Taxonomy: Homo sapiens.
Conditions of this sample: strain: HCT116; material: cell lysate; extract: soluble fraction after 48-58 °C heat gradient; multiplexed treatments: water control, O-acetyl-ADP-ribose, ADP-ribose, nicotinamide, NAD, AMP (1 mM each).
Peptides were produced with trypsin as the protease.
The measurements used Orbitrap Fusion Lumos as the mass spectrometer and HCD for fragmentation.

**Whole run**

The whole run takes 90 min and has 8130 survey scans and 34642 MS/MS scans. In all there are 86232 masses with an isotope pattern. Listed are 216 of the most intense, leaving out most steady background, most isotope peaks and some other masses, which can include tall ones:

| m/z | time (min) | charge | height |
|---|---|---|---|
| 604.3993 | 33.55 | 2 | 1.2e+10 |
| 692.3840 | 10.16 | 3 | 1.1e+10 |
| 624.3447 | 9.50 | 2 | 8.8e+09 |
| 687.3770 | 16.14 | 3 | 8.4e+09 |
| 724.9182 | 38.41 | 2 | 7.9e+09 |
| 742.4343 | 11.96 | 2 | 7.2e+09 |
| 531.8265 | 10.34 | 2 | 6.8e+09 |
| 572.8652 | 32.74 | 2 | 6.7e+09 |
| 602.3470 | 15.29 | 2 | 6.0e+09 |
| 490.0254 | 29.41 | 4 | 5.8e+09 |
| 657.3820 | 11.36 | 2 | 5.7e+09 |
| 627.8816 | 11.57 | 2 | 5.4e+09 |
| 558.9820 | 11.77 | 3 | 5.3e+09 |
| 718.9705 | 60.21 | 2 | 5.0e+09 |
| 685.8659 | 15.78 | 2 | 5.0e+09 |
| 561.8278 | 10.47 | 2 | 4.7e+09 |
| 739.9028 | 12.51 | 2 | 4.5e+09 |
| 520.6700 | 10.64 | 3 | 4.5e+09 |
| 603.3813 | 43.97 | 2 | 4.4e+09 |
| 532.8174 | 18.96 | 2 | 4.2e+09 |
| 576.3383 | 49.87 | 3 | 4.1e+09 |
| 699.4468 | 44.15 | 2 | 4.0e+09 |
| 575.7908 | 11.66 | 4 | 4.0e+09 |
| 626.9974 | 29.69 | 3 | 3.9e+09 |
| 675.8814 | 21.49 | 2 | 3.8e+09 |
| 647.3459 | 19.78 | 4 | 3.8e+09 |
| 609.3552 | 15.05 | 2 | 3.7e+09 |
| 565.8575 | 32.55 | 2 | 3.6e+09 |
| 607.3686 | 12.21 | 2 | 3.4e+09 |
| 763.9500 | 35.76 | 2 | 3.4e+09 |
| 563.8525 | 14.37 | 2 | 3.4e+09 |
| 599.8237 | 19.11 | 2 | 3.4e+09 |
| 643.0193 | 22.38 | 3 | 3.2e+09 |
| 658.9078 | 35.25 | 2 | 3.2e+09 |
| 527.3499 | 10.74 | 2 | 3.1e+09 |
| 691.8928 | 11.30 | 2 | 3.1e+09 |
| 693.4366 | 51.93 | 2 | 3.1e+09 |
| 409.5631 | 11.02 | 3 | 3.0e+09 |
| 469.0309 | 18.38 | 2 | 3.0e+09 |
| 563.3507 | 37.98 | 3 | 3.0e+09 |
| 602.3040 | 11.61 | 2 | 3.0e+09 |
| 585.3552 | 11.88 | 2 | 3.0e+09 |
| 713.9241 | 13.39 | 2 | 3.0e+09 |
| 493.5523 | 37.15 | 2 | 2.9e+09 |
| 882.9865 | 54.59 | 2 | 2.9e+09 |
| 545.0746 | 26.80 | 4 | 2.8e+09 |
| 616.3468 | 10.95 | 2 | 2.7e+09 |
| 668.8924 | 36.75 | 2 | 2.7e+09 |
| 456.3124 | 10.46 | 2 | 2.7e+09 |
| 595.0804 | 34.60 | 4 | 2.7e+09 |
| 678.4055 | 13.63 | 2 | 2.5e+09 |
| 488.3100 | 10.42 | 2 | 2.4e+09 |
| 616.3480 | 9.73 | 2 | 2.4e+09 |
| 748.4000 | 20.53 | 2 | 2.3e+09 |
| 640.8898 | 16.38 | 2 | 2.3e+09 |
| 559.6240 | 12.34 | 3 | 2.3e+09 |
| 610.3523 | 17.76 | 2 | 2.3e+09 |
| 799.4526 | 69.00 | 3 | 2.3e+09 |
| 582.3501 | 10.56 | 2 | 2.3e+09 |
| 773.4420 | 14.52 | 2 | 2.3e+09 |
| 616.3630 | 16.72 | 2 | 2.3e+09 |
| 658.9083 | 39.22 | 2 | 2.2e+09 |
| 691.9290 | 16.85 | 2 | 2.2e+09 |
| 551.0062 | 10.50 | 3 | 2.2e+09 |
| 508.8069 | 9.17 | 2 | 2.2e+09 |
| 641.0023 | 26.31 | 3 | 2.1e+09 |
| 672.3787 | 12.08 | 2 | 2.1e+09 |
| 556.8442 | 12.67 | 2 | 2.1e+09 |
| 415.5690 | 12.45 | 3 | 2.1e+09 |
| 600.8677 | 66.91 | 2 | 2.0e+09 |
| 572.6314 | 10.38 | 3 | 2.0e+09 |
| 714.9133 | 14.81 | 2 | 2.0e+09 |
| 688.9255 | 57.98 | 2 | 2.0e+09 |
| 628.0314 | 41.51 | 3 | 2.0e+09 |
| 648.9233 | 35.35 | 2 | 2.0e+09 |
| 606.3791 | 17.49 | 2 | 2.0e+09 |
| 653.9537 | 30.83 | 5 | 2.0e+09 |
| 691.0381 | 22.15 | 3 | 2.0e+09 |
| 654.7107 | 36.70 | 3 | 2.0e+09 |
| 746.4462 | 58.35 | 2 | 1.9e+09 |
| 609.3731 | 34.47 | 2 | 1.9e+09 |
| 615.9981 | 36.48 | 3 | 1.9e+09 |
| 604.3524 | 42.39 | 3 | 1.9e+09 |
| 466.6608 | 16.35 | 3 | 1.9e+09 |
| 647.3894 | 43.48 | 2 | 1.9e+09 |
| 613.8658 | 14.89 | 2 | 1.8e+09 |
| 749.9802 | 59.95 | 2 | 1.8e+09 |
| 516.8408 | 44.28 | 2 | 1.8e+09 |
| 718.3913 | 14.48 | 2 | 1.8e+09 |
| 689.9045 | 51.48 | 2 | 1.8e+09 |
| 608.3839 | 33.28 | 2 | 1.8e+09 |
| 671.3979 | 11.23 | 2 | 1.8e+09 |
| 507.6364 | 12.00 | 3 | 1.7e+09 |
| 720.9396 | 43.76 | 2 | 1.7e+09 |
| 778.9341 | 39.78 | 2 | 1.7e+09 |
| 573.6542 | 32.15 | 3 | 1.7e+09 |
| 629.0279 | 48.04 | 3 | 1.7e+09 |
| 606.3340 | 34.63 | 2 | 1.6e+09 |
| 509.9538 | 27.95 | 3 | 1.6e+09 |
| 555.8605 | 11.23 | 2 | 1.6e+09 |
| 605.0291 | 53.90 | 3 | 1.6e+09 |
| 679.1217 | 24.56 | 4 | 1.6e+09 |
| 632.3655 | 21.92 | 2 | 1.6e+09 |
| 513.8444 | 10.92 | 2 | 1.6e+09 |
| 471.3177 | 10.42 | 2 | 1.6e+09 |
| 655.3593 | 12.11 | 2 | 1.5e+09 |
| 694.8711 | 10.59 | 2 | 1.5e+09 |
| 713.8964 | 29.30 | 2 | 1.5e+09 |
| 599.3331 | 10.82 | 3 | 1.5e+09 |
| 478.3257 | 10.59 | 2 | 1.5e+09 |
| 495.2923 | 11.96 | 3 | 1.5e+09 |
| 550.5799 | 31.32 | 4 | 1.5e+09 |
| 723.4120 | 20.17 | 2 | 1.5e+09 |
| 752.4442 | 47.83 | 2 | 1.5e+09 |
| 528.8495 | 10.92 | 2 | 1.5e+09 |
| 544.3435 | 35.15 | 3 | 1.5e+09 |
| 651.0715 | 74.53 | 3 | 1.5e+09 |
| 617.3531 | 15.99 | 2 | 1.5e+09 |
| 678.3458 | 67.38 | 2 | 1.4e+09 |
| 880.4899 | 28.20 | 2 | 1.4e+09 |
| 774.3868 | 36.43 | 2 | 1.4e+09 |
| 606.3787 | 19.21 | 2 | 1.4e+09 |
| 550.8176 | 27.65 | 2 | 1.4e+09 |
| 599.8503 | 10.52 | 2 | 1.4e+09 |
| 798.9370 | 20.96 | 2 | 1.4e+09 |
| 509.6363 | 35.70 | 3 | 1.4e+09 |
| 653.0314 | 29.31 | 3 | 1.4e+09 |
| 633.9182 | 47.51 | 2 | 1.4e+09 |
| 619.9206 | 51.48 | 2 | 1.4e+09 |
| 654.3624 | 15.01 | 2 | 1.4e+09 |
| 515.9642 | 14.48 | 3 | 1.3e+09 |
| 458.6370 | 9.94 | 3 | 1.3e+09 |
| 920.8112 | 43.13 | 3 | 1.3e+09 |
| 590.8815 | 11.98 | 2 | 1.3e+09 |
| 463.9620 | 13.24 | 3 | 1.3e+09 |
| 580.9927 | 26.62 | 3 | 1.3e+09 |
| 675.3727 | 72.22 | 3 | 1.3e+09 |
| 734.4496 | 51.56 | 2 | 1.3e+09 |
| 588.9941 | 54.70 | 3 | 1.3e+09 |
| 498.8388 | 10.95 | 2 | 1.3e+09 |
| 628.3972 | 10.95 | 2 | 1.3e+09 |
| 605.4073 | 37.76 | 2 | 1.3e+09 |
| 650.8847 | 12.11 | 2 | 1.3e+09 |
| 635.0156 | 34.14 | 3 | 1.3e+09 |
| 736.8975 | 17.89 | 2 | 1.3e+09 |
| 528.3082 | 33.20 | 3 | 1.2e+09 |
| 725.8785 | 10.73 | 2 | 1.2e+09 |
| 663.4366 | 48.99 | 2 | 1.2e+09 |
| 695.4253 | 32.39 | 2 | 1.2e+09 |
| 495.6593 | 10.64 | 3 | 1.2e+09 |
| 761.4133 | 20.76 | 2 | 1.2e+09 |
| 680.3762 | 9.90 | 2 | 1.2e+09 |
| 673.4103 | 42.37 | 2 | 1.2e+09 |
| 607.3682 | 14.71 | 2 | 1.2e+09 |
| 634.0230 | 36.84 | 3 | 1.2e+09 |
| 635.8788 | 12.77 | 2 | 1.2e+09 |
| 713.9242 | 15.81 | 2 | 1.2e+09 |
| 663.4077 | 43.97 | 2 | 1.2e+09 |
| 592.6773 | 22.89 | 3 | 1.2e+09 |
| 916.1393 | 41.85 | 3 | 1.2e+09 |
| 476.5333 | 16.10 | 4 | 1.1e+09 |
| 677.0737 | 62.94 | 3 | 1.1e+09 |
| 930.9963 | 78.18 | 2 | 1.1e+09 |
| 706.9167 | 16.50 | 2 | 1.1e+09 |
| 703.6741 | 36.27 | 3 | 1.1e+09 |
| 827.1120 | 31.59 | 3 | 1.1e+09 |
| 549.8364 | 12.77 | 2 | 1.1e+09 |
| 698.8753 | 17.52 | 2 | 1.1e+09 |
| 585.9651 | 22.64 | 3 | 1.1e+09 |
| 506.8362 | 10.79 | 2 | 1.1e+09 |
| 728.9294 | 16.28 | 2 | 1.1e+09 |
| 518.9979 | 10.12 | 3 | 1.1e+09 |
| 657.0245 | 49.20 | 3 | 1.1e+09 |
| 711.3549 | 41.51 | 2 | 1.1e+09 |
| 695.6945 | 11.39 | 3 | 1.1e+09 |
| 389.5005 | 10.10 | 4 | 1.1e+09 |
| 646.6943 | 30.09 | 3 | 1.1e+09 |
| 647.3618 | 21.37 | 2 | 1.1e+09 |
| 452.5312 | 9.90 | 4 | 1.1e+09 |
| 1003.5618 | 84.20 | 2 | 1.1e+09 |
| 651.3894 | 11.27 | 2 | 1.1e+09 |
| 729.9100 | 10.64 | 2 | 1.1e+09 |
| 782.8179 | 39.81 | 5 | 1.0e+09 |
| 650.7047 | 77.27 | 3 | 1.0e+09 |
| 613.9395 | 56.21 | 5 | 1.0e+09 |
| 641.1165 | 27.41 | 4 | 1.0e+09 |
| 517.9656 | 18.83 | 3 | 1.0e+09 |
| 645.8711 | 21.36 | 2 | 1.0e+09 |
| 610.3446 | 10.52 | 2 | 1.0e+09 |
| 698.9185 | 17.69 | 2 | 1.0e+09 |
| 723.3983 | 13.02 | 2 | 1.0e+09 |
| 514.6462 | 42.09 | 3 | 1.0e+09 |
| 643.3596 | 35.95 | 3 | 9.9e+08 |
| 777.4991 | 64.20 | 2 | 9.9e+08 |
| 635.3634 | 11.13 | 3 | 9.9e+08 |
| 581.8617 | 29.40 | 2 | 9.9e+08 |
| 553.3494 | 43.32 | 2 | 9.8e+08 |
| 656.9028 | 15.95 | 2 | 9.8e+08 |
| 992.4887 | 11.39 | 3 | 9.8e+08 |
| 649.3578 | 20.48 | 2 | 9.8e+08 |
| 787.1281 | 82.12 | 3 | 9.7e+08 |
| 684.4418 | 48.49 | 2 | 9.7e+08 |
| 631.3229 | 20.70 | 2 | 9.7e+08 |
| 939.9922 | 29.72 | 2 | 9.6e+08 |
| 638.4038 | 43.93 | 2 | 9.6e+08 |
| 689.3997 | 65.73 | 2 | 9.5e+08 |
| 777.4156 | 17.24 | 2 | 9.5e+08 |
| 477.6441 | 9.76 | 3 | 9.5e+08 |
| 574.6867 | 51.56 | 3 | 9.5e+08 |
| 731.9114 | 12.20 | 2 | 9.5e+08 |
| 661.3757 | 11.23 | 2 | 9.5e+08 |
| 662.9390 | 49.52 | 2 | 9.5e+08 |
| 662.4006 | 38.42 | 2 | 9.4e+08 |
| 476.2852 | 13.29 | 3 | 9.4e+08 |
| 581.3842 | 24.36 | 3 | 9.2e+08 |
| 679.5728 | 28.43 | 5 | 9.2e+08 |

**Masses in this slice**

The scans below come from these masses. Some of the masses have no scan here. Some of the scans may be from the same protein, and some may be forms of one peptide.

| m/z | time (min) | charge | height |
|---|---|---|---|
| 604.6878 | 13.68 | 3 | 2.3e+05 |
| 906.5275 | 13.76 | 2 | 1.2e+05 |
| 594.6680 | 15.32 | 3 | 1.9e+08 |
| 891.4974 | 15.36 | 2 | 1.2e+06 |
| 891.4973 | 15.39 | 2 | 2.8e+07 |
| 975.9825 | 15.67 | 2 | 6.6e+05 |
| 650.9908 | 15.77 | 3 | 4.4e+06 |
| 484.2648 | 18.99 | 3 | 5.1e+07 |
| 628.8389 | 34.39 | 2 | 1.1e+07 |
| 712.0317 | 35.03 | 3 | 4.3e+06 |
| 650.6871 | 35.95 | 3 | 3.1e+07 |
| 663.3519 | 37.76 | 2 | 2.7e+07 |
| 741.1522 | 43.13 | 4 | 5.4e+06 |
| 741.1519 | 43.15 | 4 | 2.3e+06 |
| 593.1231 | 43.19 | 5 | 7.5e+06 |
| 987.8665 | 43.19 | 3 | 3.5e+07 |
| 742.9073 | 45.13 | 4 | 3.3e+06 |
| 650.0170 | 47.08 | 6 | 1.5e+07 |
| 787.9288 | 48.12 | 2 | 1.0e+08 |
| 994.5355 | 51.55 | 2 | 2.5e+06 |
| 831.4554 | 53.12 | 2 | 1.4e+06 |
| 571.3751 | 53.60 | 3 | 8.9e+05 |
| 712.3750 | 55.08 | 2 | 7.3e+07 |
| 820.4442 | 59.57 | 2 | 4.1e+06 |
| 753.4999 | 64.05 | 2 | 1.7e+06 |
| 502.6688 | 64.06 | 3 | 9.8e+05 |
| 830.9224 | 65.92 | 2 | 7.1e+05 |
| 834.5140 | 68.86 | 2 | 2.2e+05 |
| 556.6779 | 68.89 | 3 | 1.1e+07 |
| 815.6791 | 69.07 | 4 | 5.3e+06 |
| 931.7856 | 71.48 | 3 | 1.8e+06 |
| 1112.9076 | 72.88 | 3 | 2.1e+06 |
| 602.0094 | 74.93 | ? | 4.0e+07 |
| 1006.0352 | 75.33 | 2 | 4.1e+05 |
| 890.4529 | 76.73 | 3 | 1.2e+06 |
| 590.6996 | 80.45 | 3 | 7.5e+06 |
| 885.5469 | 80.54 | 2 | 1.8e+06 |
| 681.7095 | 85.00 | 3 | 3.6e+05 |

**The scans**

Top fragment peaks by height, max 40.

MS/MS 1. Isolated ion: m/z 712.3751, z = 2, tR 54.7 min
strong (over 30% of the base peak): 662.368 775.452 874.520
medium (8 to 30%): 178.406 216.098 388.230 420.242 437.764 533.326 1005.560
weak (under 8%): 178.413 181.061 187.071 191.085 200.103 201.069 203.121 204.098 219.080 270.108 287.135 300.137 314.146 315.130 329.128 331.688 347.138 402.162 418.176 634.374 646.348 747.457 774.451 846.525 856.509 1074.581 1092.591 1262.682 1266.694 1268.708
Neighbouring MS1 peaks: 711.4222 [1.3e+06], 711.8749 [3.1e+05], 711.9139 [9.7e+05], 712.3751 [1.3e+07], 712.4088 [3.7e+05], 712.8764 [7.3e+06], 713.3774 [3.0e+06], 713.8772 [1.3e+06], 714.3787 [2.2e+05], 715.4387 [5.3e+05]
Top hit: [TMTpro]-DIELVMSQAN (almost certain)
From: Nascent polypeptide-associated complex subunit alpha (NACA, Q13765)
Peak labels:
- y2, 204.098
- b1, 420.242
- b2, 533.326
- b3, 662.368
- b4, 775.452
- b5, 874.520
- b6, 1005.560
- b7, 1092.591
- y2-NH3, 187.071
- y3-H2O, 314.146
- y3-NH3, 315.130
- y4-NH3, 402.162
- b5-H2O, 856.509
- b7-H2O, 1074.581
- a3, 634.374
- a4, 747.457
- a5, 846.525
- int. MS-CO, 191.085
- int. QA, 200.103
- int. MS-H2O, 201.069
- int. SQ, 216.098
- int. MS, 219.080
- int. SQA, 287.135
- int. MSQ-H2O, 329.128
- int. MSQ, 347.138
- int. MSQA, 418.176

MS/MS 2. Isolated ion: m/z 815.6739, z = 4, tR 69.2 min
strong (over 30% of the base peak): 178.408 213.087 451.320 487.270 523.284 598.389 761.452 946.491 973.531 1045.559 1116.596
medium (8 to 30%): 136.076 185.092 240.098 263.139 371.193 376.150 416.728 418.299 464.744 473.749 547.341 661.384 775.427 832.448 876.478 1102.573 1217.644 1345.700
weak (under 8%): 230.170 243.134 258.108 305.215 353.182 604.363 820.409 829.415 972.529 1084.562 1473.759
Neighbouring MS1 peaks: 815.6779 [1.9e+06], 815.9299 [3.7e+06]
Top hit: [TMTpro]-IEGGNGNVATQQNSLEQLEPDYFK[TMTpro] (almost certain)
From: Receptor-binding cancer antigen expressed on SiSo cells (EBAG9, O00559)
Peak labels:
- y1, 451.320
- y2, 598.389
- y3, 761.452
- y4, 876.478
- y5, 973.531
- y5^2, 487.270
- y6, 1102.573
- b1, 418.299
- b2, 547.341
- b3, 604.363
- b4, 661.384
- b5, 775.427
- b6, 832.448
- b7, 946.491
- b8, 1045.559
- b9, 1116.596
- b10, 1217.644
- b11, 1345.700
- b12, 1473.759
- y6-H2O, 1084.562
- int. PD-CO, 185.092
- int. PD, 213.087
- int. EQ-H2O, 240.098
- int. LE, 243.134
- int. EQ, 258.108
- int. LEQ-H2O, 353.182
- int. LEQ, 371.193
- int. PDY, 376.150
- immonium Y, 136.076
- tag ion, 305.215

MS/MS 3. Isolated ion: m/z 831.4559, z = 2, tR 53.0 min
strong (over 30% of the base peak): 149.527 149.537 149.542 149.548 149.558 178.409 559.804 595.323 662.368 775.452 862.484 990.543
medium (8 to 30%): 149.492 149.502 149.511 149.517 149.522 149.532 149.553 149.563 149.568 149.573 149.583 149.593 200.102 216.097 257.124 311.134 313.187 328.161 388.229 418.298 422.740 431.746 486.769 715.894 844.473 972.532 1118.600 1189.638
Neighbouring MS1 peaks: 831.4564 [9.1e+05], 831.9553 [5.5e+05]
Top hit: [TMTpro]-IEDLSQQAQLAAA (almost certain)
From: Nascent polypeptide-associated complex subunit alpha (NACA, Q13765)
Peak labels:
- b1, 418.298
- b3, 662.368
- b4, 775.452
- b5, 862.484
- b6, 990.543
- b7, 1118.600
- b8, 1189.638
- b5-H2O, 844.473
- b6-H2O, 972.532
- int. AQL, 313.187
- int. QQA, 328.161

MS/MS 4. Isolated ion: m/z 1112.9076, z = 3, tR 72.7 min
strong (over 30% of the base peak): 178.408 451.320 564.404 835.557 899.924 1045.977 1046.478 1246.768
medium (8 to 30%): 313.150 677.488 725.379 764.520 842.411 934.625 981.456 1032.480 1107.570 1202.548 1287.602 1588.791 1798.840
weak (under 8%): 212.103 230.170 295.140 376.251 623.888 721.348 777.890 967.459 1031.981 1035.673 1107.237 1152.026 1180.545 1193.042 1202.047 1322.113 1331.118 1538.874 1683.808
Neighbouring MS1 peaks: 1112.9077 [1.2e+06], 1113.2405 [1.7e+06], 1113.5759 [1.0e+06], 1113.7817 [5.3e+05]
Top hit: [TMTpro]-AAYDREESTNLEDYEPNTVASLLK[TMTpro] (almost certain)
From: RalA-binding protein 1 (RALBP1, Q15311)
Peak labels:
- y1, 451.320
- y2, 564.404
- y3, 677.488
- y4, 764.520
- y5, 835.557
- y6, 934.625
- y7, 1035.673
- y9, 1246.768
- y9^2, 623.888
- y11, 1538.874
- b1, 376.251
- b4, 725.379
- b10^2, 721.348
- b11^2, 777.890
- b12, 1683.808
- b12^2, 842.411
- b13, 1798.840
- b13^2, 899.924
- b14^2, 981.456
- b15^2, 1045.977
- b18^2, 1202.047
- b18-H2O^2, 1193.042
- b21-NH3^2, 1322.113
- parent-NH3^3, 1107.237
- int. PN, 212.103
- int. PNT-H2O, 295.140
- int. PNT, 313.150
- b15^2+i, 1046.478
- parent-NH3^3+i, 1107.570
- b18^2+i, 1202.548

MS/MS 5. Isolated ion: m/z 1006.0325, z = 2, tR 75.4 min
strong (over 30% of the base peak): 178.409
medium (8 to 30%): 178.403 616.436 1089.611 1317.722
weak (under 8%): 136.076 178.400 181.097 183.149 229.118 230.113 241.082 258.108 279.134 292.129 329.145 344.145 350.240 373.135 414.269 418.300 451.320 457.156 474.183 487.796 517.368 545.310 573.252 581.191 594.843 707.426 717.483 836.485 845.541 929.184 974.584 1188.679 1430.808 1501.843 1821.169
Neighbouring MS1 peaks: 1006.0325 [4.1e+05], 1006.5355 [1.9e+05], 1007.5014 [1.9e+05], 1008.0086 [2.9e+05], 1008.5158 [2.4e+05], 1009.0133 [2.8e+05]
Top hit: [TMTpro]-LVVTQEDVELAYQEA (almost certain)
From: Selenide, water dikinase 1 (SEPHS1, P49903)
Peak labels:
- b1, 418.300
- b2, 517.368
- b3, 616.436
- b4, 717.483
- b5, 845.541
- b6, 974.584
- b7, 1089.611
- b8, 1188.679
- b9, 1317.722
- b10, 1430.808
- b11, 1501.843
- y3-H2O, 329.145
- int. EDV, 344.145
- int. QED, 373.135
- int. TQED, 474.183
- immonium Y, 136.076

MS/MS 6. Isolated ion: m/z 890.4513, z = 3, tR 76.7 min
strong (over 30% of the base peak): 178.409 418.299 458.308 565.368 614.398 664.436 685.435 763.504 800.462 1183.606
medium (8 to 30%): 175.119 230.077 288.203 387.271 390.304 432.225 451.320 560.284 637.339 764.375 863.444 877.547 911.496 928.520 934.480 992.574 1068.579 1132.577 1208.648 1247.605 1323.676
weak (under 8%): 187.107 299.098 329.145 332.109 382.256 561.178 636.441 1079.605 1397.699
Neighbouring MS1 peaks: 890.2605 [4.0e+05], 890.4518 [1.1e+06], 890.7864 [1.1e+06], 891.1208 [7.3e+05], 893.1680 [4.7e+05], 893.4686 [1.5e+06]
Top hit: [TMTpro]-IFVVNDSEDVDGM[Oxidation]QDAGVAVLR (almost certain)
From: UDP-glucose:glycoprotein glucosyltransferase 1 (UGGT1, Q9NYU2)
Peak labels:
- y1, 175.119
- y2, 288.203
- y3, 387.271
- y4, 458.308
- y6, 614.398
- y7, 685.435
- y8, 800.462
- y9, 928.520
- y11, 1132.577
- y12, 1247.605
- b1, 418.299
- b2, 565.368
- b3, 664.436
- b4, 763.504
- b5, 877.547
- b6, 992.574
- b7, 1079.605
- b8, 1208.648
- b9, 1323.676
- y9-NH3, 911.496
- y11-CH4SO, 1068.579
- y12-CH4SO, 1183.606
- y14-CH4SO, 1397.699
- a1, 390.304
- a3, 636.441
- int. ND, 230.077
- int. VND, 329.145
- int. DSE, 332.109

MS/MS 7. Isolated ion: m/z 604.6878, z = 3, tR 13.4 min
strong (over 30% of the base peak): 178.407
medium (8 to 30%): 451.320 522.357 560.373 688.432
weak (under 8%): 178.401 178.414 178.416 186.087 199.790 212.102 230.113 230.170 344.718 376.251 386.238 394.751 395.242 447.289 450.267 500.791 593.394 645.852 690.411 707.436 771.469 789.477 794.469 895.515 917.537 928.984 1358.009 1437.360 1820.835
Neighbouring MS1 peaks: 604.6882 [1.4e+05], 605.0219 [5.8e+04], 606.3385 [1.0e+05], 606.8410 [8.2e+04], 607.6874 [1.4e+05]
Top hit: [TMTpro]-AALQTQTSNAAK[TMTpro] (almost certain)
From: UDP-glucose:glycoprotein glucosyltransferase 1 (UGGT1, Q9NYU2)
Peak labels:
- y1, 451.320
- y2, 522.357
- y3, 593.394
- y4, 707.436
- y5, 794.469
- y6, 895.515
- b1, 376.251
- b2, 447.289
- b3, 560.373
- b4, 688.432
- b5, 789.477
- b6, 917.537
- y4-NH3, 690.411
- b5-H2O, 771.469

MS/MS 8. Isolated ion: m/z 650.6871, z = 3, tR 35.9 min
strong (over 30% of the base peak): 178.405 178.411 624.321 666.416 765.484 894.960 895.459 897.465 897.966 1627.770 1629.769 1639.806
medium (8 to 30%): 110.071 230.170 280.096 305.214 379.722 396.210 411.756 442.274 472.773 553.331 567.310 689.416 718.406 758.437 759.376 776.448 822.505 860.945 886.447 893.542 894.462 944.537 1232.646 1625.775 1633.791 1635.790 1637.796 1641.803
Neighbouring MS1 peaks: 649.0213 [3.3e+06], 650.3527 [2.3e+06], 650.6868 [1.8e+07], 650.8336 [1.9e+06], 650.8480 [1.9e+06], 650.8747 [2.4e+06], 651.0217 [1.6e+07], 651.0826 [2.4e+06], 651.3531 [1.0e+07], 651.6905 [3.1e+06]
Top hit: no peptide assigned

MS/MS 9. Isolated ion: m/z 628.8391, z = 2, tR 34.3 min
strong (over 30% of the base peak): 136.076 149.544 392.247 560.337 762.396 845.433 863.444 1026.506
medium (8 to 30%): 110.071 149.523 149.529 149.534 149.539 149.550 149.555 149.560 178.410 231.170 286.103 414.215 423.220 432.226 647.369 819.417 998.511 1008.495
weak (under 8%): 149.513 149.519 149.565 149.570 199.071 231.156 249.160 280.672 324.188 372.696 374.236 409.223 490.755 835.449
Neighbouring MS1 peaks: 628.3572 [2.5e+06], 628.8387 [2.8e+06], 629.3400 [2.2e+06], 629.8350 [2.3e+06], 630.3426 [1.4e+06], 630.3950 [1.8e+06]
Top hit: [TMTpro]-SPASDTYIV (almost certain)
From: Nascent polypeptide-associated complex subunit alpha (NACA, Q13765)
Peak labels:
- y2, 231.170
- b1, 392.247
- b3, 560.337
- b4, 647.369
- b5, 762.396
- b6, 863.444
- b7, 1026.506
- b6-H2O, 845.433
- b7-H2O, 1008.495
- a6, 835.449
- a7, 998.511
- immonium Y, 136.076

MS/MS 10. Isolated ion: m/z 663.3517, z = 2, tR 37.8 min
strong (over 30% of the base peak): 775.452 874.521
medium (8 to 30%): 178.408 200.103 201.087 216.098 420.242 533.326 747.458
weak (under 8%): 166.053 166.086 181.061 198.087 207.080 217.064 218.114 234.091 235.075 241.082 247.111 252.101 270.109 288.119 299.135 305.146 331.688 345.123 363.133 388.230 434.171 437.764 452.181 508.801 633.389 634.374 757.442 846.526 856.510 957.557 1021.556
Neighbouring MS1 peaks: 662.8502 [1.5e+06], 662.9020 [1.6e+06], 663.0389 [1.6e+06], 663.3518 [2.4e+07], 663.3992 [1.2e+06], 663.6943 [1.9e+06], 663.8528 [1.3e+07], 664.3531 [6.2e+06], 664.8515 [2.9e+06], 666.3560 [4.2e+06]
Relative to scan 1, the neutral mass is about 98.05 Da lighter. Shared peaks include scan 1's b1, b2, b4 and b5.
Top hit: [TMTpro]-DIELVM[Oxidation]SQA (almost certain)
From: Nascent polypeptide-associated complex subunit alpha (NACA, Q13765)
Peak labels:
- y2, 218.114
- y3, 305.146
- y4, 452.181
- b1, 420.242
- b2, 533.326
- b4, 775.452
- b5, 874.521
- b6, 1021.556
- y2-H2O, 200.103
- y2-NH3, 201.087
- y3-NH3, 288.119
- y4-H2O, 434.171
- b4-H2O, 757.442
- b5-H2O, 856.510
- b6-CH4SO, 957.557
- a3, 634.374
- a4, 747.458
- a5, 846.526
- int. SQ-H2O, 198.087
- int. M[Oxidation]S-CO, 207.080
- int. SQ, 216.098
- int. M[Oxidation]S-H2O, 217.064
- int. M[Oxidation]S, 235.075
- int. VM[Oxidation], 247.111
- int. M[Oxidation]SQ-H2O, 345.123
- int. M[Oxidation]SQ, 363.133

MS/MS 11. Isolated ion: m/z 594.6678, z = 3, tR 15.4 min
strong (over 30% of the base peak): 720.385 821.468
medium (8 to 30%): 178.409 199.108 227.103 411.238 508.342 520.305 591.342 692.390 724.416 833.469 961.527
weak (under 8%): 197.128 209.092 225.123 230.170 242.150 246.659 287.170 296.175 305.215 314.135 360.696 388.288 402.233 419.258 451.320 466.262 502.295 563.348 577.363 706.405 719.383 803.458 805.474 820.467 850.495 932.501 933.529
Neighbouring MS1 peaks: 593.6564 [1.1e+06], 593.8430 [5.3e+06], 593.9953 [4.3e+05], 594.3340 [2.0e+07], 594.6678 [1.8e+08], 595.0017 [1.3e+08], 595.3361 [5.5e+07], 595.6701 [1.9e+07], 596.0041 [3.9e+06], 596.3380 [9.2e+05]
Top hit: [TMTpro]-NTAELQPESGK[TMTpro] (almost certain)
From: Protein phosphatase 1G (PPM1G, O15355)
Peak labels:
- y1, 451.320
- y2, 508.342
- y4, 724.416
- y5, 821.468
- y5^2, 411.238
- b1, 419.258
- b2, 520.305
- b3, 591.342
- b4, 720.385
- b5, 833.469
- b6, 961.527
- y3-H2O, 577.363
- y4-H2O, 706.405
- y5-H2O, 803.458
- y5-H2O^2, 402.233
- y6-NH3, 932.501
- y6-H2O^2, 466.262
- b2-H2O, 502.295
- a3, 563.348
- a4, 692.390
- a5, 805.474
- a6, 933.529
- int. PE-CO, 199.108
- int. PE-H2O, 209.092
- int. PE, 227.103
- int. LQ, 242.150
- int. PES, 314.135
- tag ion, 305.215

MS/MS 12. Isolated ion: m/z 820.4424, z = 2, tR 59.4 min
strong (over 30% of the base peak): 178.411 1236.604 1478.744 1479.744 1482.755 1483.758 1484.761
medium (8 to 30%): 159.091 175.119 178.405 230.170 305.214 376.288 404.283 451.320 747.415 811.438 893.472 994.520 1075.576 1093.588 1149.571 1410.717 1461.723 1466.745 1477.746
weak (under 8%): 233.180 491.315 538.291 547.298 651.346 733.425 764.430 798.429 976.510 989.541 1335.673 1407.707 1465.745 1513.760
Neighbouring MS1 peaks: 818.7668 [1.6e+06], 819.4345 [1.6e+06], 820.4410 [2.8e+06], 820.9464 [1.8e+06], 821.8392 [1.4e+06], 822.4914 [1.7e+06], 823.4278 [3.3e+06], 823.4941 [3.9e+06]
Top hit: [TMTpro]-VSC[Carbamidomethyl]LETVWVSR (almost certain)
From: ATP-dependent RNA helicase DHX30 (DHX30, Q7L2E3)
Peak labels:
- y1, 175.119
- y4, 547.298
- y6, 747.415
- y8, 989.541
- y9, 1149.571
- y10, 1236.604
- b1, 404.283
- b2, 491.315
- b3, 651.346
- b4, 764.430
- b5, 893.472
- b6, 994.520
- b7, 1093.588
- b6-H2O, 976.510
- b7-H2O, 1075.576
- a1, 376.288
- parent-H2O^2, 811.438
- immonium W, 159.091
- tag ion, 305.214

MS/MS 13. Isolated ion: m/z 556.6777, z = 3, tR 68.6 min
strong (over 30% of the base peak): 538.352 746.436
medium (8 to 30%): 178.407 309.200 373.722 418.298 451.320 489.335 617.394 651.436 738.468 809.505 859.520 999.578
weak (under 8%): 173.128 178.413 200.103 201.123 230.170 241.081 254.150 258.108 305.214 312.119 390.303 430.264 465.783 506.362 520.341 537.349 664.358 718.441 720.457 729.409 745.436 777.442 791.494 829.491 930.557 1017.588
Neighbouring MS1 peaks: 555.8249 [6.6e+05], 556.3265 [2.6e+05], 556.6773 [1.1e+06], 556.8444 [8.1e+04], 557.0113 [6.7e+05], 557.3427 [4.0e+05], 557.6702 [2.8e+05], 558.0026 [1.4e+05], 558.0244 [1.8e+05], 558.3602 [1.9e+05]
Top hit: [TMTpro]-IAQEIASLSK[TMTpro] (almost certain)
From: RalA-binding protein 1 (RALBP1, Q15311)
Peak labels:
- y1, 451.320
- y2, 538.352
- y3, 651.436
- y4, 738.468
- y5, 809.505
- b1, 418.298
- b2, 489.335
- b3, 617.394
- b4, 746.436
- b5, 859.520
- b6, 930.557
- b7, 1017.588
- y2-H2O, 520.341
- y4-H2O, 720.457
- y5-H2O, 791.494
- b4-NH3, 729.409
- b7-H2O, 999.578
- a1, 390.303
- a4, 718.441
- int. SL-CO, 173.128
- int. AQ, 200.103
- int. SL, 201.123
- int. QE, 258.108
- tag ion, 305.214

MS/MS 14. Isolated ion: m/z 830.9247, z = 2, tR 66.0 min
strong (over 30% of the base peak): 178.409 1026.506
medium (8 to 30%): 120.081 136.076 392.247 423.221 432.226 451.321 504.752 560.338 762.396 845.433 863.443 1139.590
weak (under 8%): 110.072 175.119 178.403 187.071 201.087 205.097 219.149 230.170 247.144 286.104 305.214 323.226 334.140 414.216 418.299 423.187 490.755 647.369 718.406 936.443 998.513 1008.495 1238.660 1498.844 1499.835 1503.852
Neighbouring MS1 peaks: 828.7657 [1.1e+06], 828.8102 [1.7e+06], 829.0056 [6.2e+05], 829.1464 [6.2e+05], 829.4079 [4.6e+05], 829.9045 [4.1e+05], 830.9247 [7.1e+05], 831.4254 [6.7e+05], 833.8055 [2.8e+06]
Relative to scan 9, the neutral mass is about 404.17 Da heavier. Shared peaks include that scan's b1, b3, b4, b5, b6 and b7.
Top hit: [TMTpro]-SPASDTYIVFGEA (almost certain)
From: Nascent polypeptide-associated complex subunit alpha (NACA, Q13765)
Peak labels:
- y4, 423.187
- b1, 392.247
- b3, 560.338
- b4, 647.369
- b5, 762.396
- b6, 863.443
- b7, 1026.506
- b8, 1139.590
- b9, 1238.660
- y2-H2O, 201.087
- b6-H2O, 845.433
- b7-H2O, 1008.495
- a7, 998.513
- int. GE, 187.071
- int. FG, 205.097
- int. VF-CO, 219.149
- int. VF, 247.144
- int. FGE, 334.140
- immonium F, 120.081
- immonium Y, 136.076
- tag ion, 305.214

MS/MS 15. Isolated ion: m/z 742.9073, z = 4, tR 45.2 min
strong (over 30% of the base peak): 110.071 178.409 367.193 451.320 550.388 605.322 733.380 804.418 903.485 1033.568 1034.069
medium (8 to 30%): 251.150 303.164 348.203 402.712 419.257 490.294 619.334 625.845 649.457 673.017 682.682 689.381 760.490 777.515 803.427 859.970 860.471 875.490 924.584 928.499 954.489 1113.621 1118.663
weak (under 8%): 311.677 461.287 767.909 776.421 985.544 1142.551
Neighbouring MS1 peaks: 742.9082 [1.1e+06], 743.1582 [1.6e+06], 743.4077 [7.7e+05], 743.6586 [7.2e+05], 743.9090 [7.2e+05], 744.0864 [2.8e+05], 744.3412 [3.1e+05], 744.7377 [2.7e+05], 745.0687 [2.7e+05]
Top hit: [TMTpro]-NADQAVPLHLAC[Carbamidomethyl]QQGHFQVVK[TMTpro] (almost certain)
From: Ankyrin repeat domain-containing protein 27 (ANKRD27, Q96NW4)
Peak labels:
- y1, 451.320
- y2, 550.388
- y3, 649.457
- y4, 777.515
- y5, 924.584
- y7, 1118.663
- y10^2, 767.909
- y11^2, 803.427
- y12^2, 859.970
- y13^2, 928.499
- y13^3, 619.334
- y15^2, 1033.568
- y15^3, 689.381
- b1, 419.257
- b2, 490.294
- b3, 605.322
- b4, 733.380
- b5, 804.418
- b6, 903.485
- b8, 1113.621
- b9^2, 625.845
- b15^2, 954.489
- y4-NH3, 760.490
- a5, 776.421
- a6, 875.490
- int. LH, 251.150
- int. PLH, 348.203
- int. PLHL, 461.287
- immonium H, 110.071
- y12^2+i, 860.471
- y15^2+i, 1034.069

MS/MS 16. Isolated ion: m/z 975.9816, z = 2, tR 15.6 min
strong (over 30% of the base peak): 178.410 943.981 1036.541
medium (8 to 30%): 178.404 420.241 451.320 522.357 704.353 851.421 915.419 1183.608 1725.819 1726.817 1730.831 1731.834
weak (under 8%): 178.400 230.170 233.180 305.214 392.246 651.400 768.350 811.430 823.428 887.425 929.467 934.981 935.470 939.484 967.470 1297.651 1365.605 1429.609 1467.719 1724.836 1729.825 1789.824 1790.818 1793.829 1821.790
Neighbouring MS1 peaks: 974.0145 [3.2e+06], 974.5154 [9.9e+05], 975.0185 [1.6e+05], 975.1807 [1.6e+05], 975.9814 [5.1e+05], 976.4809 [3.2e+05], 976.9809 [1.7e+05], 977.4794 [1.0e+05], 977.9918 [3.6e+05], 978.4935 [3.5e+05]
Top hit: [TMTpro]-DM[Oxidation]SNFPQC[Carbamidomethyl]EAK[TMTpro] (almost certain)
From: ATP-dependent RNA helicase DHX15 (DHX15, O43143)
Peak labels:
- y1, 451.320
- y2, 522.357
- y3, 651.400
- y4, 811.430
- y5, 939.484
- y6, 1036.541
- y7, 1183.608
- y8, 1297.651
- b1, 420.241
- b4, 768.350
- b5, 915.419
- b9, 1429.609
- y10-CH4SO, 1467.719
- b4-CH4SO, 704.353
- b5-CH4SO, 851.421
- b9-CH4SO, 1365.605
- a1, 392.246
- a5, 887.425
- parent-CH4SO^2, 943.981
- parent-NH3^2, 967.470
- tag ion, 305.214

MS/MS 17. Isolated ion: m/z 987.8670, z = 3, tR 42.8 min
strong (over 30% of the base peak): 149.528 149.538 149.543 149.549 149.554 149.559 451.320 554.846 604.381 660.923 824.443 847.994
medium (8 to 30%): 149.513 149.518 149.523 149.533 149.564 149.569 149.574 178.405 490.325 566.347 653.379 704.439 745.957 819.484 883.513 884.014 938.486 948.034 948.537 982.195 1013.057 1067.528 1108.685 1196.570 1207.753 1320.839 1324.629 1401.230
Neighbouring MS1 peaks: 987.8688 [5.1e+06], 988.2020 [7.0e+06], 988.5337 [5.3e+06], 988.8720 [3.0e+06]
Top hit: [TMTpro]-K[TMTpro]LEEVLSTEGAEENGNSDK[TMTpro] (almost certain)
From: Protein phosphatase 1G (PPM1G, O15355)
Peak labels:
- y1, 451.320
- y2, 566.347
- y3, 653.379
- y5, 824.443
- y6, 938.486
- y7, 1067.528
- y8, 1196.570
- y10, 1324.629
- b3^2, 490.325
- b4, 1108.685
- b4^2, 554.846
- b5, 1207.753
- b5^2, 604.381
- b6, 1320.839
- b6^2, 660.923
- b7^2, 704.439
- b9^2, 819.484
- b10^2, 847.994
- b11^2, 883.513
- b12^2, 948.034
- b8-H2O^2, 745.957
- parent-NH3^3, 982.195
- b11^2+i, 884.014
- b12^2+i, 948.537

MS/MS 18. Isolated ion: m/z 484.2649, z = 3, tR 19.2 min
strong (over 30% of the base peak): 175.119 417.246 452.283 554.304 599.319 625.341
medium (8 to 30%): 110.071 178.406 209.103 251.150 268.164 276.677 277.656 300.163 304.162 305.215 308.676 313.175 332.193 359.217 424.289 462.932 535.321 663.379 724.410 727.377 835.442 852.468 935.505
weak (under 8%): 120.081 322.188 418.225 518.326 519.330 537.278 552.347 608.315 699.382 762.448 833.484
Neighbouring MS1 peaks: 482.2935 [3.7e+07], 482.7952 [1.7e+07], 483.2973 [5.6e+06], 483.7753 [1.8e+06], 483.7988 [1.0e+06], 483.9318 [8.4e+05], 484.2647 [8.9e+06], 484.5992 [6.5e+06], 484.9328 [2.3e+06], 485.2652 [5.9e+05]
Top hit: [TMTpro]-FM[Oxidation]QVAHLER (almost certain)
From: ATP-dependent RNA helicase DHX15 (DHX15, O43143)
Peak labels:
- y1, 175.119
- y2, 304.162
- y3, 417.246
- y4, 554.304
- y4^2, 277.656
- y5, 625.341
- y5^2, 313.175
- y6, 724.410
- y7, 852.468
- b1, 452.283
- b2, 599.319
- b3, 727.377
- y4-NH3, 537.278
- y5-NH3, 608.315
- y7-NH3, 835.442
- y7-NH3^2, 418.225
- y8-CH4SO, 935.505
- b2-CH4SO, 535.321
- b3-CH4SO, 663.379
- b4-CH4SO, 762.448
- b5-CH4SO, 833.484
- a1, 424.289
- a3, 699.382
- parent-CH4SO^3, 462.932
- int. AH, 209.103
- int. HL, 251.150
- int. AHL, 322.188
- immonium H, 110.071
- immonium F, 120.081
- tag ion, 305.215

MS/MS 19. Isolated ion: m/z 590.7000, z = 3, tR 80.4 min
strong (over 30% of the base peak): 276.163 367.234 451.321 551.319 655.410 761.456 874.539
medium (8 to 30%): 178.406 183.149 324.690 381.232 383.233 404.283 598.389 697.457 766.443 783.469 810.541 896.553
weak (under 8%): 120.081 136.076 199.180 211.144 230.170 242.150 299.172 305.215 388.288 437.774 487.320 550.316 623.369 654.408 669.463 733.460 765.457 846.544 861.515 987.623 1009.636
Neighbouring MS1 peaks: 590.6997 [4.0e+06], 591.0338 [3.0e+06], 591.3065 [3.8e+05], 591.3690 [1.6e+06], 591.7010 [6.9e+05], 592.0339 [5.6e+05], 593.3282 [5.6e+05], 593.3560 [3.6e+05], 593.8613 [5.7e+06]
Top hit: [TMTpro]-VM[Oxidation]PLIIQGFK[TMTpro] (almost certain)
From: Selenide, water dikinase 1 (SEPHS1, P49903)
Peak labels:
- y1, 451.321
- y2, 598.389
- y3, 655.410
- y4, 783.469
- y5, 896.553
- y6, 1009.636
- b1, 404.283
- b2, 551.319
- b4, 761.456
- b5, 874.539
- b6, 987.623
- y4-H2O, 765.457
- y4-NH3, 766.443
- b2-CH4SO, 487.320
- b4-CH4SO, 697.457
- b5-CH4SO, 810.541
- a4, 733.460
- a5, 846.544
- int. PL-CO, 183.149
- int. PL, 211.144
- int. IQ, 242.150
- int. IQG, 299.172
- immonium F, 120.081
- tag ion, 305.215

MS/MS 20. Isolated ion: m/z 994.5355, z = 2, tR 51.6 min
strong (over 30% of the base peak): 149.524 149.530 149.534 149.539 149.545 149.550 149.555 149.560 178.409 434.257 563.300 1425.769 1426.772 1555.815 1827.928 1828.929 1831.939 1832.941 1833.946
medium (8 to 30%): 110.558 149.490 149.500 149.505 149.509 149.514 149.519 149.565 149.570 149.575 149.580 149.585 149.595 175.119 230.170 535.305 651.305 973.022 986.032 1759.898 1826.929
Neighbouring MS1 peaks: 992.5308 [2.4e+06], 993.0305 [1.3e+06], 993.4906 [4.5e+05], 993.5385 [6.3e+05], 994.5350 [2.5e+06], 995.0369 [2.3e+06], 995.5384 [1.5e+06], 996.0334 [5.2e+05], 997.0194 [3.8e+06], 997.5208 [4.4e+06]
Top hit: [TMTpro]-EEPGSDSGT[Dehydrated]TAVVALIR (less likely); alternatively [TMTpro]-EEPGSDSGTT[Dehydrated]AVVALIR (less likely); alternatively [TMTpro]-EEPGSD[Dehydrated]SGTTAVVALIR (less likely); alternatively [TMTpro]-EEPGS[Dehydrated]DSGTTAVVALIR (less likely)
The site of the modification is ambiguous.
From: Protein phosphatase 1G (PPM1G, O15355), if the peptide is right
Peak labels (best match):
- y1, 175.119
- y15, 1425.769
- b1, 434.257
- b2, 563.300
- a2, 535.305
- parent-NH3^2, 986.032

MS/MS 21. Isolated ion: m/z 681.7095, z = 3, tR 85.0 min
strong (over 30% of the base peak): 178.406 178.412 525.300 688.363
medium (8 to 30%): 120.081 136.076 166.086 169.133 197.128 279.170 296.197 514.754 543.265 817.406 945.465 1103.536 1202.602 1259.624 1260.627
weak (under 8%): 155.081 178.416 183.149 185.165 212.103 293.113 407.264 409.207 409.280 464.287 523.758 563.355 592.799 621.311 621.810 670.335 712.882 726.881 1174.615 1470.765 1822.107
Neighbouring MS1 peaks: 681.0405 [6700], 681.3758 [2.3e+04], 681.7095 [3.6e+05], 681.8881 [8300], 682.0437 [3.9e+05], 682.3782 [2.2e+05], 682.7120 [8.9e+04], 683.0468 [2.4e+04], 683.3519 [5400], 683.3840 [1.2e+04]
Top hit: [TMTpro]-GYYEQTGVGPLPVVLF (almost certain)
From: UDP-glucose:glycoprotein glucosyltransferase 1 (UGGT1, Q9NYU2)
Peak labels:
- y1, 166.086
- y2, 279.170
- b2, 525.300
- b3, 688.363
- b4, 817.406
- b5, 945.465
- b7, 1103.536
- b8, 1202.602
- b9, 1259.624
- a8, 1174.615
- int. PVV, 296.197
- int. PLPV, 407.264
- int. LPVV, 409.280
- immonium F, 120.081
- immonium Y, 136.076
- b9+i, 1260.627

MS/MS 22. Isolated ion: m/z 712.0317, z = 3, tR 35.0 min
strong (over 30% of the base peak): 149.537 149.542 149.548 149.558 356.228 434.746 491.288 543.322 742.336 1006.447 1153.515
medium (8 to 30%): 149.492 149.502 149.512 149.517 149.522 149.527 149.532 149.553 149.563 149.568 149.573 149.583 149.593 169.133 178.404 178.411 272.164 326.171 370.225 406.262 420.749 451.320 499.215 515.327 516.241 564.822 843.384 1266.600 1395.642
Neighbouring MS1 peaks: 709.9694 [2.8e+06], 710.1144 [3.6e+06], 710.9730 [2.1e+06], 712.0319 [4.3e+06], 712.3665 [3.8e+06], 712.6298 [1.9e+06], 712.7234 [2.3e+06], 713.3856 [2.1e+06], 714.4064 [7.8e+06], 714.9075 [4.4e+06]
Top hit: [TMTpro]-THPVEIFYTPEPERD (almost certain)
From: ATP-dependent RNA helicase DHX15 (DHX15, O43143)
Peak labels:
- y4, 516.241
- y6, 742.336
- y7, 843.384
- y8, 1006.447
- y9, 1153.515
- y10, 1266.600
- y11, 1395.642
- b1, 406.262
- b2, 543.322
- b2^2, 272.164
- b4^2, 370.225
- b5^2, 434.746
- b6^2, 491.288
- b7^2, 564.822
- y4-NH3, 499.215
- a2, 515.327
- int. PVE, 326.171

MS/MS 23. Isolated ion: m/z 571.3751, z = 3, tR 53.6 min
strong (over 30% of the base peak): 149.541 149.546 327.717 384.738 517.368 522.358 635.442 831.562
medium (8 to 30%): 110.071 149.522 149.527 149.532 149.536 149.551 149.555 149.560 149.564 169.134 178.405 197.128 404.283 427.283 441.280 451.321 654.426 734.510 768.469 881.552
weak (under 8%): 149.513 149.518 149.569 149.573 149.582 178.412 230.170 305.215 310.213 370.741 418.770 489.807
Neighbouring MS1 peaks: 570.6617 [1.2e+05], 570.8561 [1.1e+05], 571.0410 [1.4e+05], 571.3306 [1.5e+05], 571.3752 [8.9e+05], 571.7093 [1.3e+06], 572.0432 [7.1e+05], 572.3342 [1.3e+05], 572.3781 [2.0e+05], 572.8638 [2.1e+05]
Top hit: [TMTpro]-VIHNLPVLAK[TMTpro] (almost certain)
From: Selenide, water dikinase 1 (SEPHS1, P49903)
Peak labels:
- y1, 451.321
- y2, 522.358
- y3, 635.442
- y4, 734.510
- y5, 831.562
- b1, 404.283
- b2, 517.368
- b3, 654.426
- b3^2, 327.717
- b4, 768.469
- b4^2, 384.738
- b5, 881.552
- b5^2, 441.280
- b6^2, 489.807
- int. PV-CO, 169.134
- int. PV, 197.128
- int. LPV, 310.213
- immonium H, 110.071
- tag ion, 305.215

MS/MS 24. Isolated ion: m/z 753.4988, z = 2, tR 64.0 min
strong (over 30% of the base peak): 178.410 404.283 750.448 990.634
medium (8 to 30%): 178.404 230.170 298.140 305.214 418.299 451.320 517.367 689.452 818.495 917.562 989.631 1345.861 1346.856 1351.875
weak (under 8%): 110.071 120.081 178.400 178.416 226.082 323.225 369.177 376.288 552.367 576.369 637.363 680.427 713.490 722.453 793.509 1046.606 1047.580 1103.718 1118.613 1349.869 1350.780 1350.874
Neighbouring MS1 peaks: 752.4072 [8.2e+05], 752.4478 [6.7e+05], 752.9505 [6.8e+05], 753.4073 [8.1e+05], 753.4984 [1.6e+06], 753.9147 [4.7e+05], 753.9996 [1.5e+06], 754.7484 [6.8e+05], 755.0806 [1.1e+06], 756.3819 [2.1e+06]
Top hit: [TMTpro]-VIPVLQTK[TMTpro] (almost certain)
From: S100P-binding protein (S100PBP, Q96BU1)
Peak labels:
- y1, 451.320
- y2, 552.367
- y3, 680.427
- y4, 793.509
- y6, 989.631
- b1, 404.283
- b2, 517.367
- b4, 713.490
- a1, 376.288
- tag ion, 305.214

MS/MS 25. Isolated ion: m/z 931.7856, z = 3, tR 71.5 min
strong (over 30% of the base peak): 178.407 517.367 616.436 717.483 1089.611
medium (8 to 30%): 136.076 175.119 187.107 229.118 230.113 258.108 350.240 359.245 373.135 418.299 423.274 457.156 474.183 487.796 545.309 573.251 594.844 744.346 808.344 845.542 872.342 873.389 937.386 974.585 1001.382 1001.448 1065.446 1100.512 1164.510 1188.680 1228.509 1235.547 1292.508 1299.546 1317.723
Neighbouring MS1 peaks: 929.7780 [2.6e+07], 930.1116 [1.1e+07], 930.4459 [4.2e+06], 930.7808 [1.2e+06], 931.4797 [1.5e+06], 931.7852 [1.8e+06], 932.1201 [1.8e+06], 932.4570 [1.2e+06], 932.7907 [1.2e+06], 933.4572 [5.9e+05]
Top hit: [TMTpro]-LVVTQEDVELAYQEAMM[Dioxidation]NM[Oxidation]AR (less likely); alternatively [TMTpro]-LVVTQEDVELAYQEAM[Dioxidation]MNM[Oxidation]AR (less likely); alternatively [TMTpro]-LVVTQEDVELAYQEAM[Dioxidation]M[Oxidation]NMAR (less likely)
The site of the modification is ambiguous.
From: Selenide, water dikinase 1 (SEPHS1, P49903)
Peak labels (best match):
- y1, 175.119
- y7, 872.342
- y8, 1001.382
- y10, 1292.508
- b1, 418.299
- b2, 517.367
- b3, 616.436
- b4, 717.483
- b5, 845.542
- b6, 974.585
- b7, 1089.611
- b8, 1188.680
- b9, 1317.723
- y7-CH4SO, 808.344
- y8-CH4SO, 937.386
- y9-CH4SO, 1065.446
- y10-CH4SO, 1228.509
- y11-CH4SO, 1299.546
- int. VE, 229.118
- int. TQ, 230.113
- int. QE, 258.108
- int. QED, 373.135
- int. TQED, 474.183
- immonium Y, 136.076

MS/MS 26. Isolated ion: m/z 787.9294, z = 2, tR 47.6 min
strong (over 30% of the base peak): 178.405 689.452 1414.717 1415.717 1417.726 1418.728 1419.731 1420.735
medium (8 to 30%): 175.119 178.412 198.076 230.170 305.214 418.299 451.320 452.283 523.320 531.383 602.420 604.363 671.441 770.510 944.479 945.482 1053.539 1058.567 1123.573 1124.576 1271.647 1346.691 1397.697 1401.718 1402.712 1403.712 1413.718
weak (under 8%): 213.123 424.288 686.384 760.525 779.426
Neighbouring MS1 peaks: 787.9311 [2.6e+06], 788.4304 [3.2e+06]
Top hit: [TMTpro]-FAYGSNLLTER (more likely than not)
From: Gamma-glutamylcyclotransferase (GGCT, O75223), if the peptide is right
Peak labels:
- y1, 175.119
- y10, 1123.573
- b1, 452.283
- b2, 523.320
- b3, 686.384
- b6, 944.479
- a1, 424.288
- tag ion, 305.214
- b6+i, 945.482

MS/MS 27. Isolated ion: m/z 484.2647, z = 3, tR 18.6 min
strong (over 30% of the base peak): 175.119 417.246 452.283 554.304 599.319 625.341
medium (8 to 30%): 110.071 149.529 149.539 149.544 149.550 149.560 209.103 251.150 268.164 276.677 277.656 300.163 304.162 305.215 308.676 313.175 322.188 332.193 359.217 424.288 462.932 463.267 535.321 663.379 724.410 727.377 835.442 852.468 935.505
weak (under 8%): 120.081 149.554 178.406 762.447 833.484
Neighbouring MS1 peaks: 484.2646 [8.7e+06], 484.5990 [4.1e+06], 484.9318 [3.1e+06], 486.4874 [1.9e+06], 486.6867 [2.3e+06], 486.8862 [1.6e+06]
Same precursor as scan 18. Recurring here: that scan's y2, y3, y4, y4^2, y5, y5^2, y6 and y7.
Top hit: [TMTpro]-FM[Oxidation]QVAHLER (almost certain)
From: ATP-dependent RNA helicase DHX15 (DHX15, O43143)
Peak labels:
- y1, 175.119
- y2, 304.162
- y3, 417.246
- y4, 554.304
- y4^2, 277.656
- y5, 625.341
- y5^2, 313.175
- y6, 724.410
- y7, 852.468
- b1, 452.283
- b2, 599.319
- b3, 727.377
- y7-NH3, 835.442
- y8-CH4SO, 935.505
- b2-CH4SO, 535.321
- b3-CH4SO, 663.379
- b4-CH4SO, 762.447
- b5-CH4SO, 833.484
- a1, 424.288
- parent-CH4SO^3, 462.932
- int. AH, 209.103
- int. HL, 251.150
- int. AHL, 322.188
- immonium H, 110.071
- immonium F, 120.081
- tag ion, 305.215
- parent-CH4SO^3+i, 463.267

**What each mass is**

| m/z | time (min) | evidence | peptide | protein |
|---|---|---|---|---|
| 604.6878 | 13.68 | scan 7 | [TMTpro]-AALQTQTSNAAK[TMTpro] | UGGT1 |
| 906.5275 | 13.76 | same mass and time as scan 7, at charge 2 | [TMTpro]-AALQTQTSNAAK[TMTpro] | UGGT1 |
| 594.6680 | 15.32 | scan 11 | [TMTpro]-NTAELQPESGK[TMTpro] | PPM1G |
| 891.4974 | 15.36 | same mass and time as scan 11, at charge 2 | [TMTpro]-NTAELQPESGK[TMTpro] | PPM1G |
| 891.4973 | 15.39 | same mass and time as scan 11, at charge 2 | [TMTpro]-NTAELQPESGK[TMTpro] | PPM1G |
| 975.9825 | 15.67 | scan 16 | [TMTpro]-DM[Oxidation]SNFPQC[Carbamidomethyl]EAK[TMTpro] | DHX15 |
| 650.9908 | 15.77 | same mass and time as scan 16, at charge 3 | [TMTpro]-DM[Oxidation]SNFPQC[Carbamidomethyl]EAK[TMTpro] | DHX15 |
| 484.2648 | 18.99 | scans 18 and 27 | [TMTpro]-FM[Oxidation]QVAHLER | DHX15 |
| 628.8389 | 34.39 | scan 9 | [TMTpro]-SPASDTYIV | NACA |
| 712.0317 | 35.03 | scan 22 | [TMTpro]-THPVEIFYTPEPERD | DHX15 |
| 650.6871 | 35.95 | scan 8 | unlabelled | - |
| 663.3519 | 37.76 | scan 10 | [TMTpro]-DIELVM[Oxidation]SQA | NACA |
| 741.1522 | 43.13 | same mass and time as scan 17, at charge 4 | [TMTpro]-K[TMTpro]LEEVLSTEGAEENGNSDK[TMTpro] | PPM1G |
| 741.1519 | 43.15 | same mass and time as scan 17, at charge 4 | [TMTpro]-K[TMTpro]LEEVLSTEGAEENGNSDK[TMTpro] | PPM1G |
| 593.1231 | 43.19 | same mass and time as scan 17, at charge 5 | [TMTpro]-K[TMTpro]LEEVLSTEGAEENGNSDK[TMTpro] | PPM1G |
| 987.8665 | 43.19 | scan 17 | [TMTpro]-K[TMTpro]LEEVLSTEGAEENGNSDK[TMTpro] | PPM1G |
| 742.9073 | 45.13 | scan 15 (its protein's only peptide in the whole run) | [TMTpro]-NADQAVPLHLAC[Carbamidomethyl]QQGHFQVVK[TMTpro] | ANKRD27 (rests on one peptide) |
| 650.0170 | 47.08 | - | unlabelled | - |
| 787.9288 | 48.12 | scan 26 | [TMTpro]-FAYGSNLLTER (uncertain) | GGCT, if the peptide is right |
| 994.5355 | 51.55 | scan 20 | [TMTpro]-EEPGSDSGT[Dehydrated]TAVVALIR (only a guess) | PPM1G, if the peptide is right |
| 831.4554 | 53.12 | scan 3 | [TMTpro]-IEDLSQQAQLAAA | NACA |
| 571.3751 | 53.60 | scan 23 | [TMTpro]-VIHNLPVLAK[TMTpro] | SEPHS1 |
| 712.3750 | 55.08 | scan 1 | [TMTpro]-DIELVMSQAN | NACA |
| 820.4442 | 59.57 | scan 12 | [TMTpro]-VSC[Carbamidomethyl]LETVWVSR | DHX30 |
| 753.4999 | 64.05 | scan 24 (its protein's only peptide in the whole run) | [TMTpro]-VIPVLQTK[TMTpro] | S100PBP (rests on one peptide) |
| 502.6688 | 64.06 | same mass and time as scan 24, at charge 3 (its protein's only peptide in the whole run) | [TMTpro]-VIPVLQTK[TMTpro] | S100PBP (rests on one peptide) |
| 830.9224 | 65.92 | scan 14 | [TMTpro]-SPASDTYIVFGEA | NACA |
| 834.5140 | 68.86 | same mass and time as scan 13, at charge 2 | [TMTpro]-IAQEIASLSK[TMTpro] | RALBP1 |
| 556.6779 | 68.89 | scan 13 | [TMTpro]-IAQEIASLSK[TMTpro] | RALBP1 |
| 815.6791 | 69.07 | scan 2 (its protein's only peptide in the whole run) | [TMTpro]-IEGGNGNVATQQNSLEQLEPDYFK[TMTpro] | EBAG9 (rests on one peptide) |
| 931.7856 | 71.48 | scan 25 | [TMTpro]-LVVTQEDVELAYQEAMM[Dioxidation]NM[Oxidation]AR (site uncertain) | SEPHS1 |
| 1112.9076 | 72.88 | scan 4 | [TMTpro]-AAYDREESTNLEDYEPNTVASLLK[TMTpro] | RALBP1 |
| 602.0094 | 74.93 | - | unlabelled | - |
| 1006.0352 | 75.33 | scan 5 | [TMTpro]-LVVTQEDVELAYQEA | SEPHS1 |
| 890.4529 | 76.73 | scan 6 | [TMTpro]-IFVVNDSEDVDGM[Oxidation]QDAGVAVLR | UGGT1 |
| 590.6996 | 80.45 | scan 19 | [TMTpro]-VM[Oxidation]PLIIQGFK[TMTpro] | SEPHS1 |
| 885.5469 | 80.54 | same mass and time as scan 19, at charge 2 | [TMTpro]-VM[Oxidation]PLIIQGFK[TMTpro] | SEPHS1 |
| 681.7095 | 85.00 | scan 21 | [TMTpro]-GYYEQTGVGPLPVVLF | UGGT1 |

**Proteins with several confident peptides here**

- Scans 1, 3, 9, 10 and 14: 5 peptides of Nascent polypeptide-associated complex subunit alpha (NACA, Q13765). These scans cover residues 114-126, 128-140 and 180-189 of its 215 residues.
- Scans 4 and 13: 2 peptides of RalA-binding protein 1 (RALBP1, Q15311). These scans cover residues 245-268 and 455-464 of its 655 residues.
- Scans 5, 19, 23 and 25: 4 peptides of Selenide, water dikinase 1 (SEPHS1, P49903). These scans cover residues 140-149, 226-246 and 289-298 of its 392 residues.
- Scans 6, 7 and 21: 3 peptides of UDP-glucose:glycoprotein glucosyltransferase 1 (UGGT1, Q9NYU2). These scans cover residues 532-553, 621-636 and 816-827 of its 1555 residues.
- Scans 11 and 17: 2 peptides of Protein phosphatase 1G (PPM1G, O15355). These scans cover residues 509-519 and 521-539 of its 546 residues. Scan 20 may belong here too.
- Scans 16, 18, 22 and 27: 3 peptides of ATP-dependent RNA helicase DHX15 (DHX15, O43143). These scans cover residues 316-330, 698-706 and 767-777 of its 795 residues.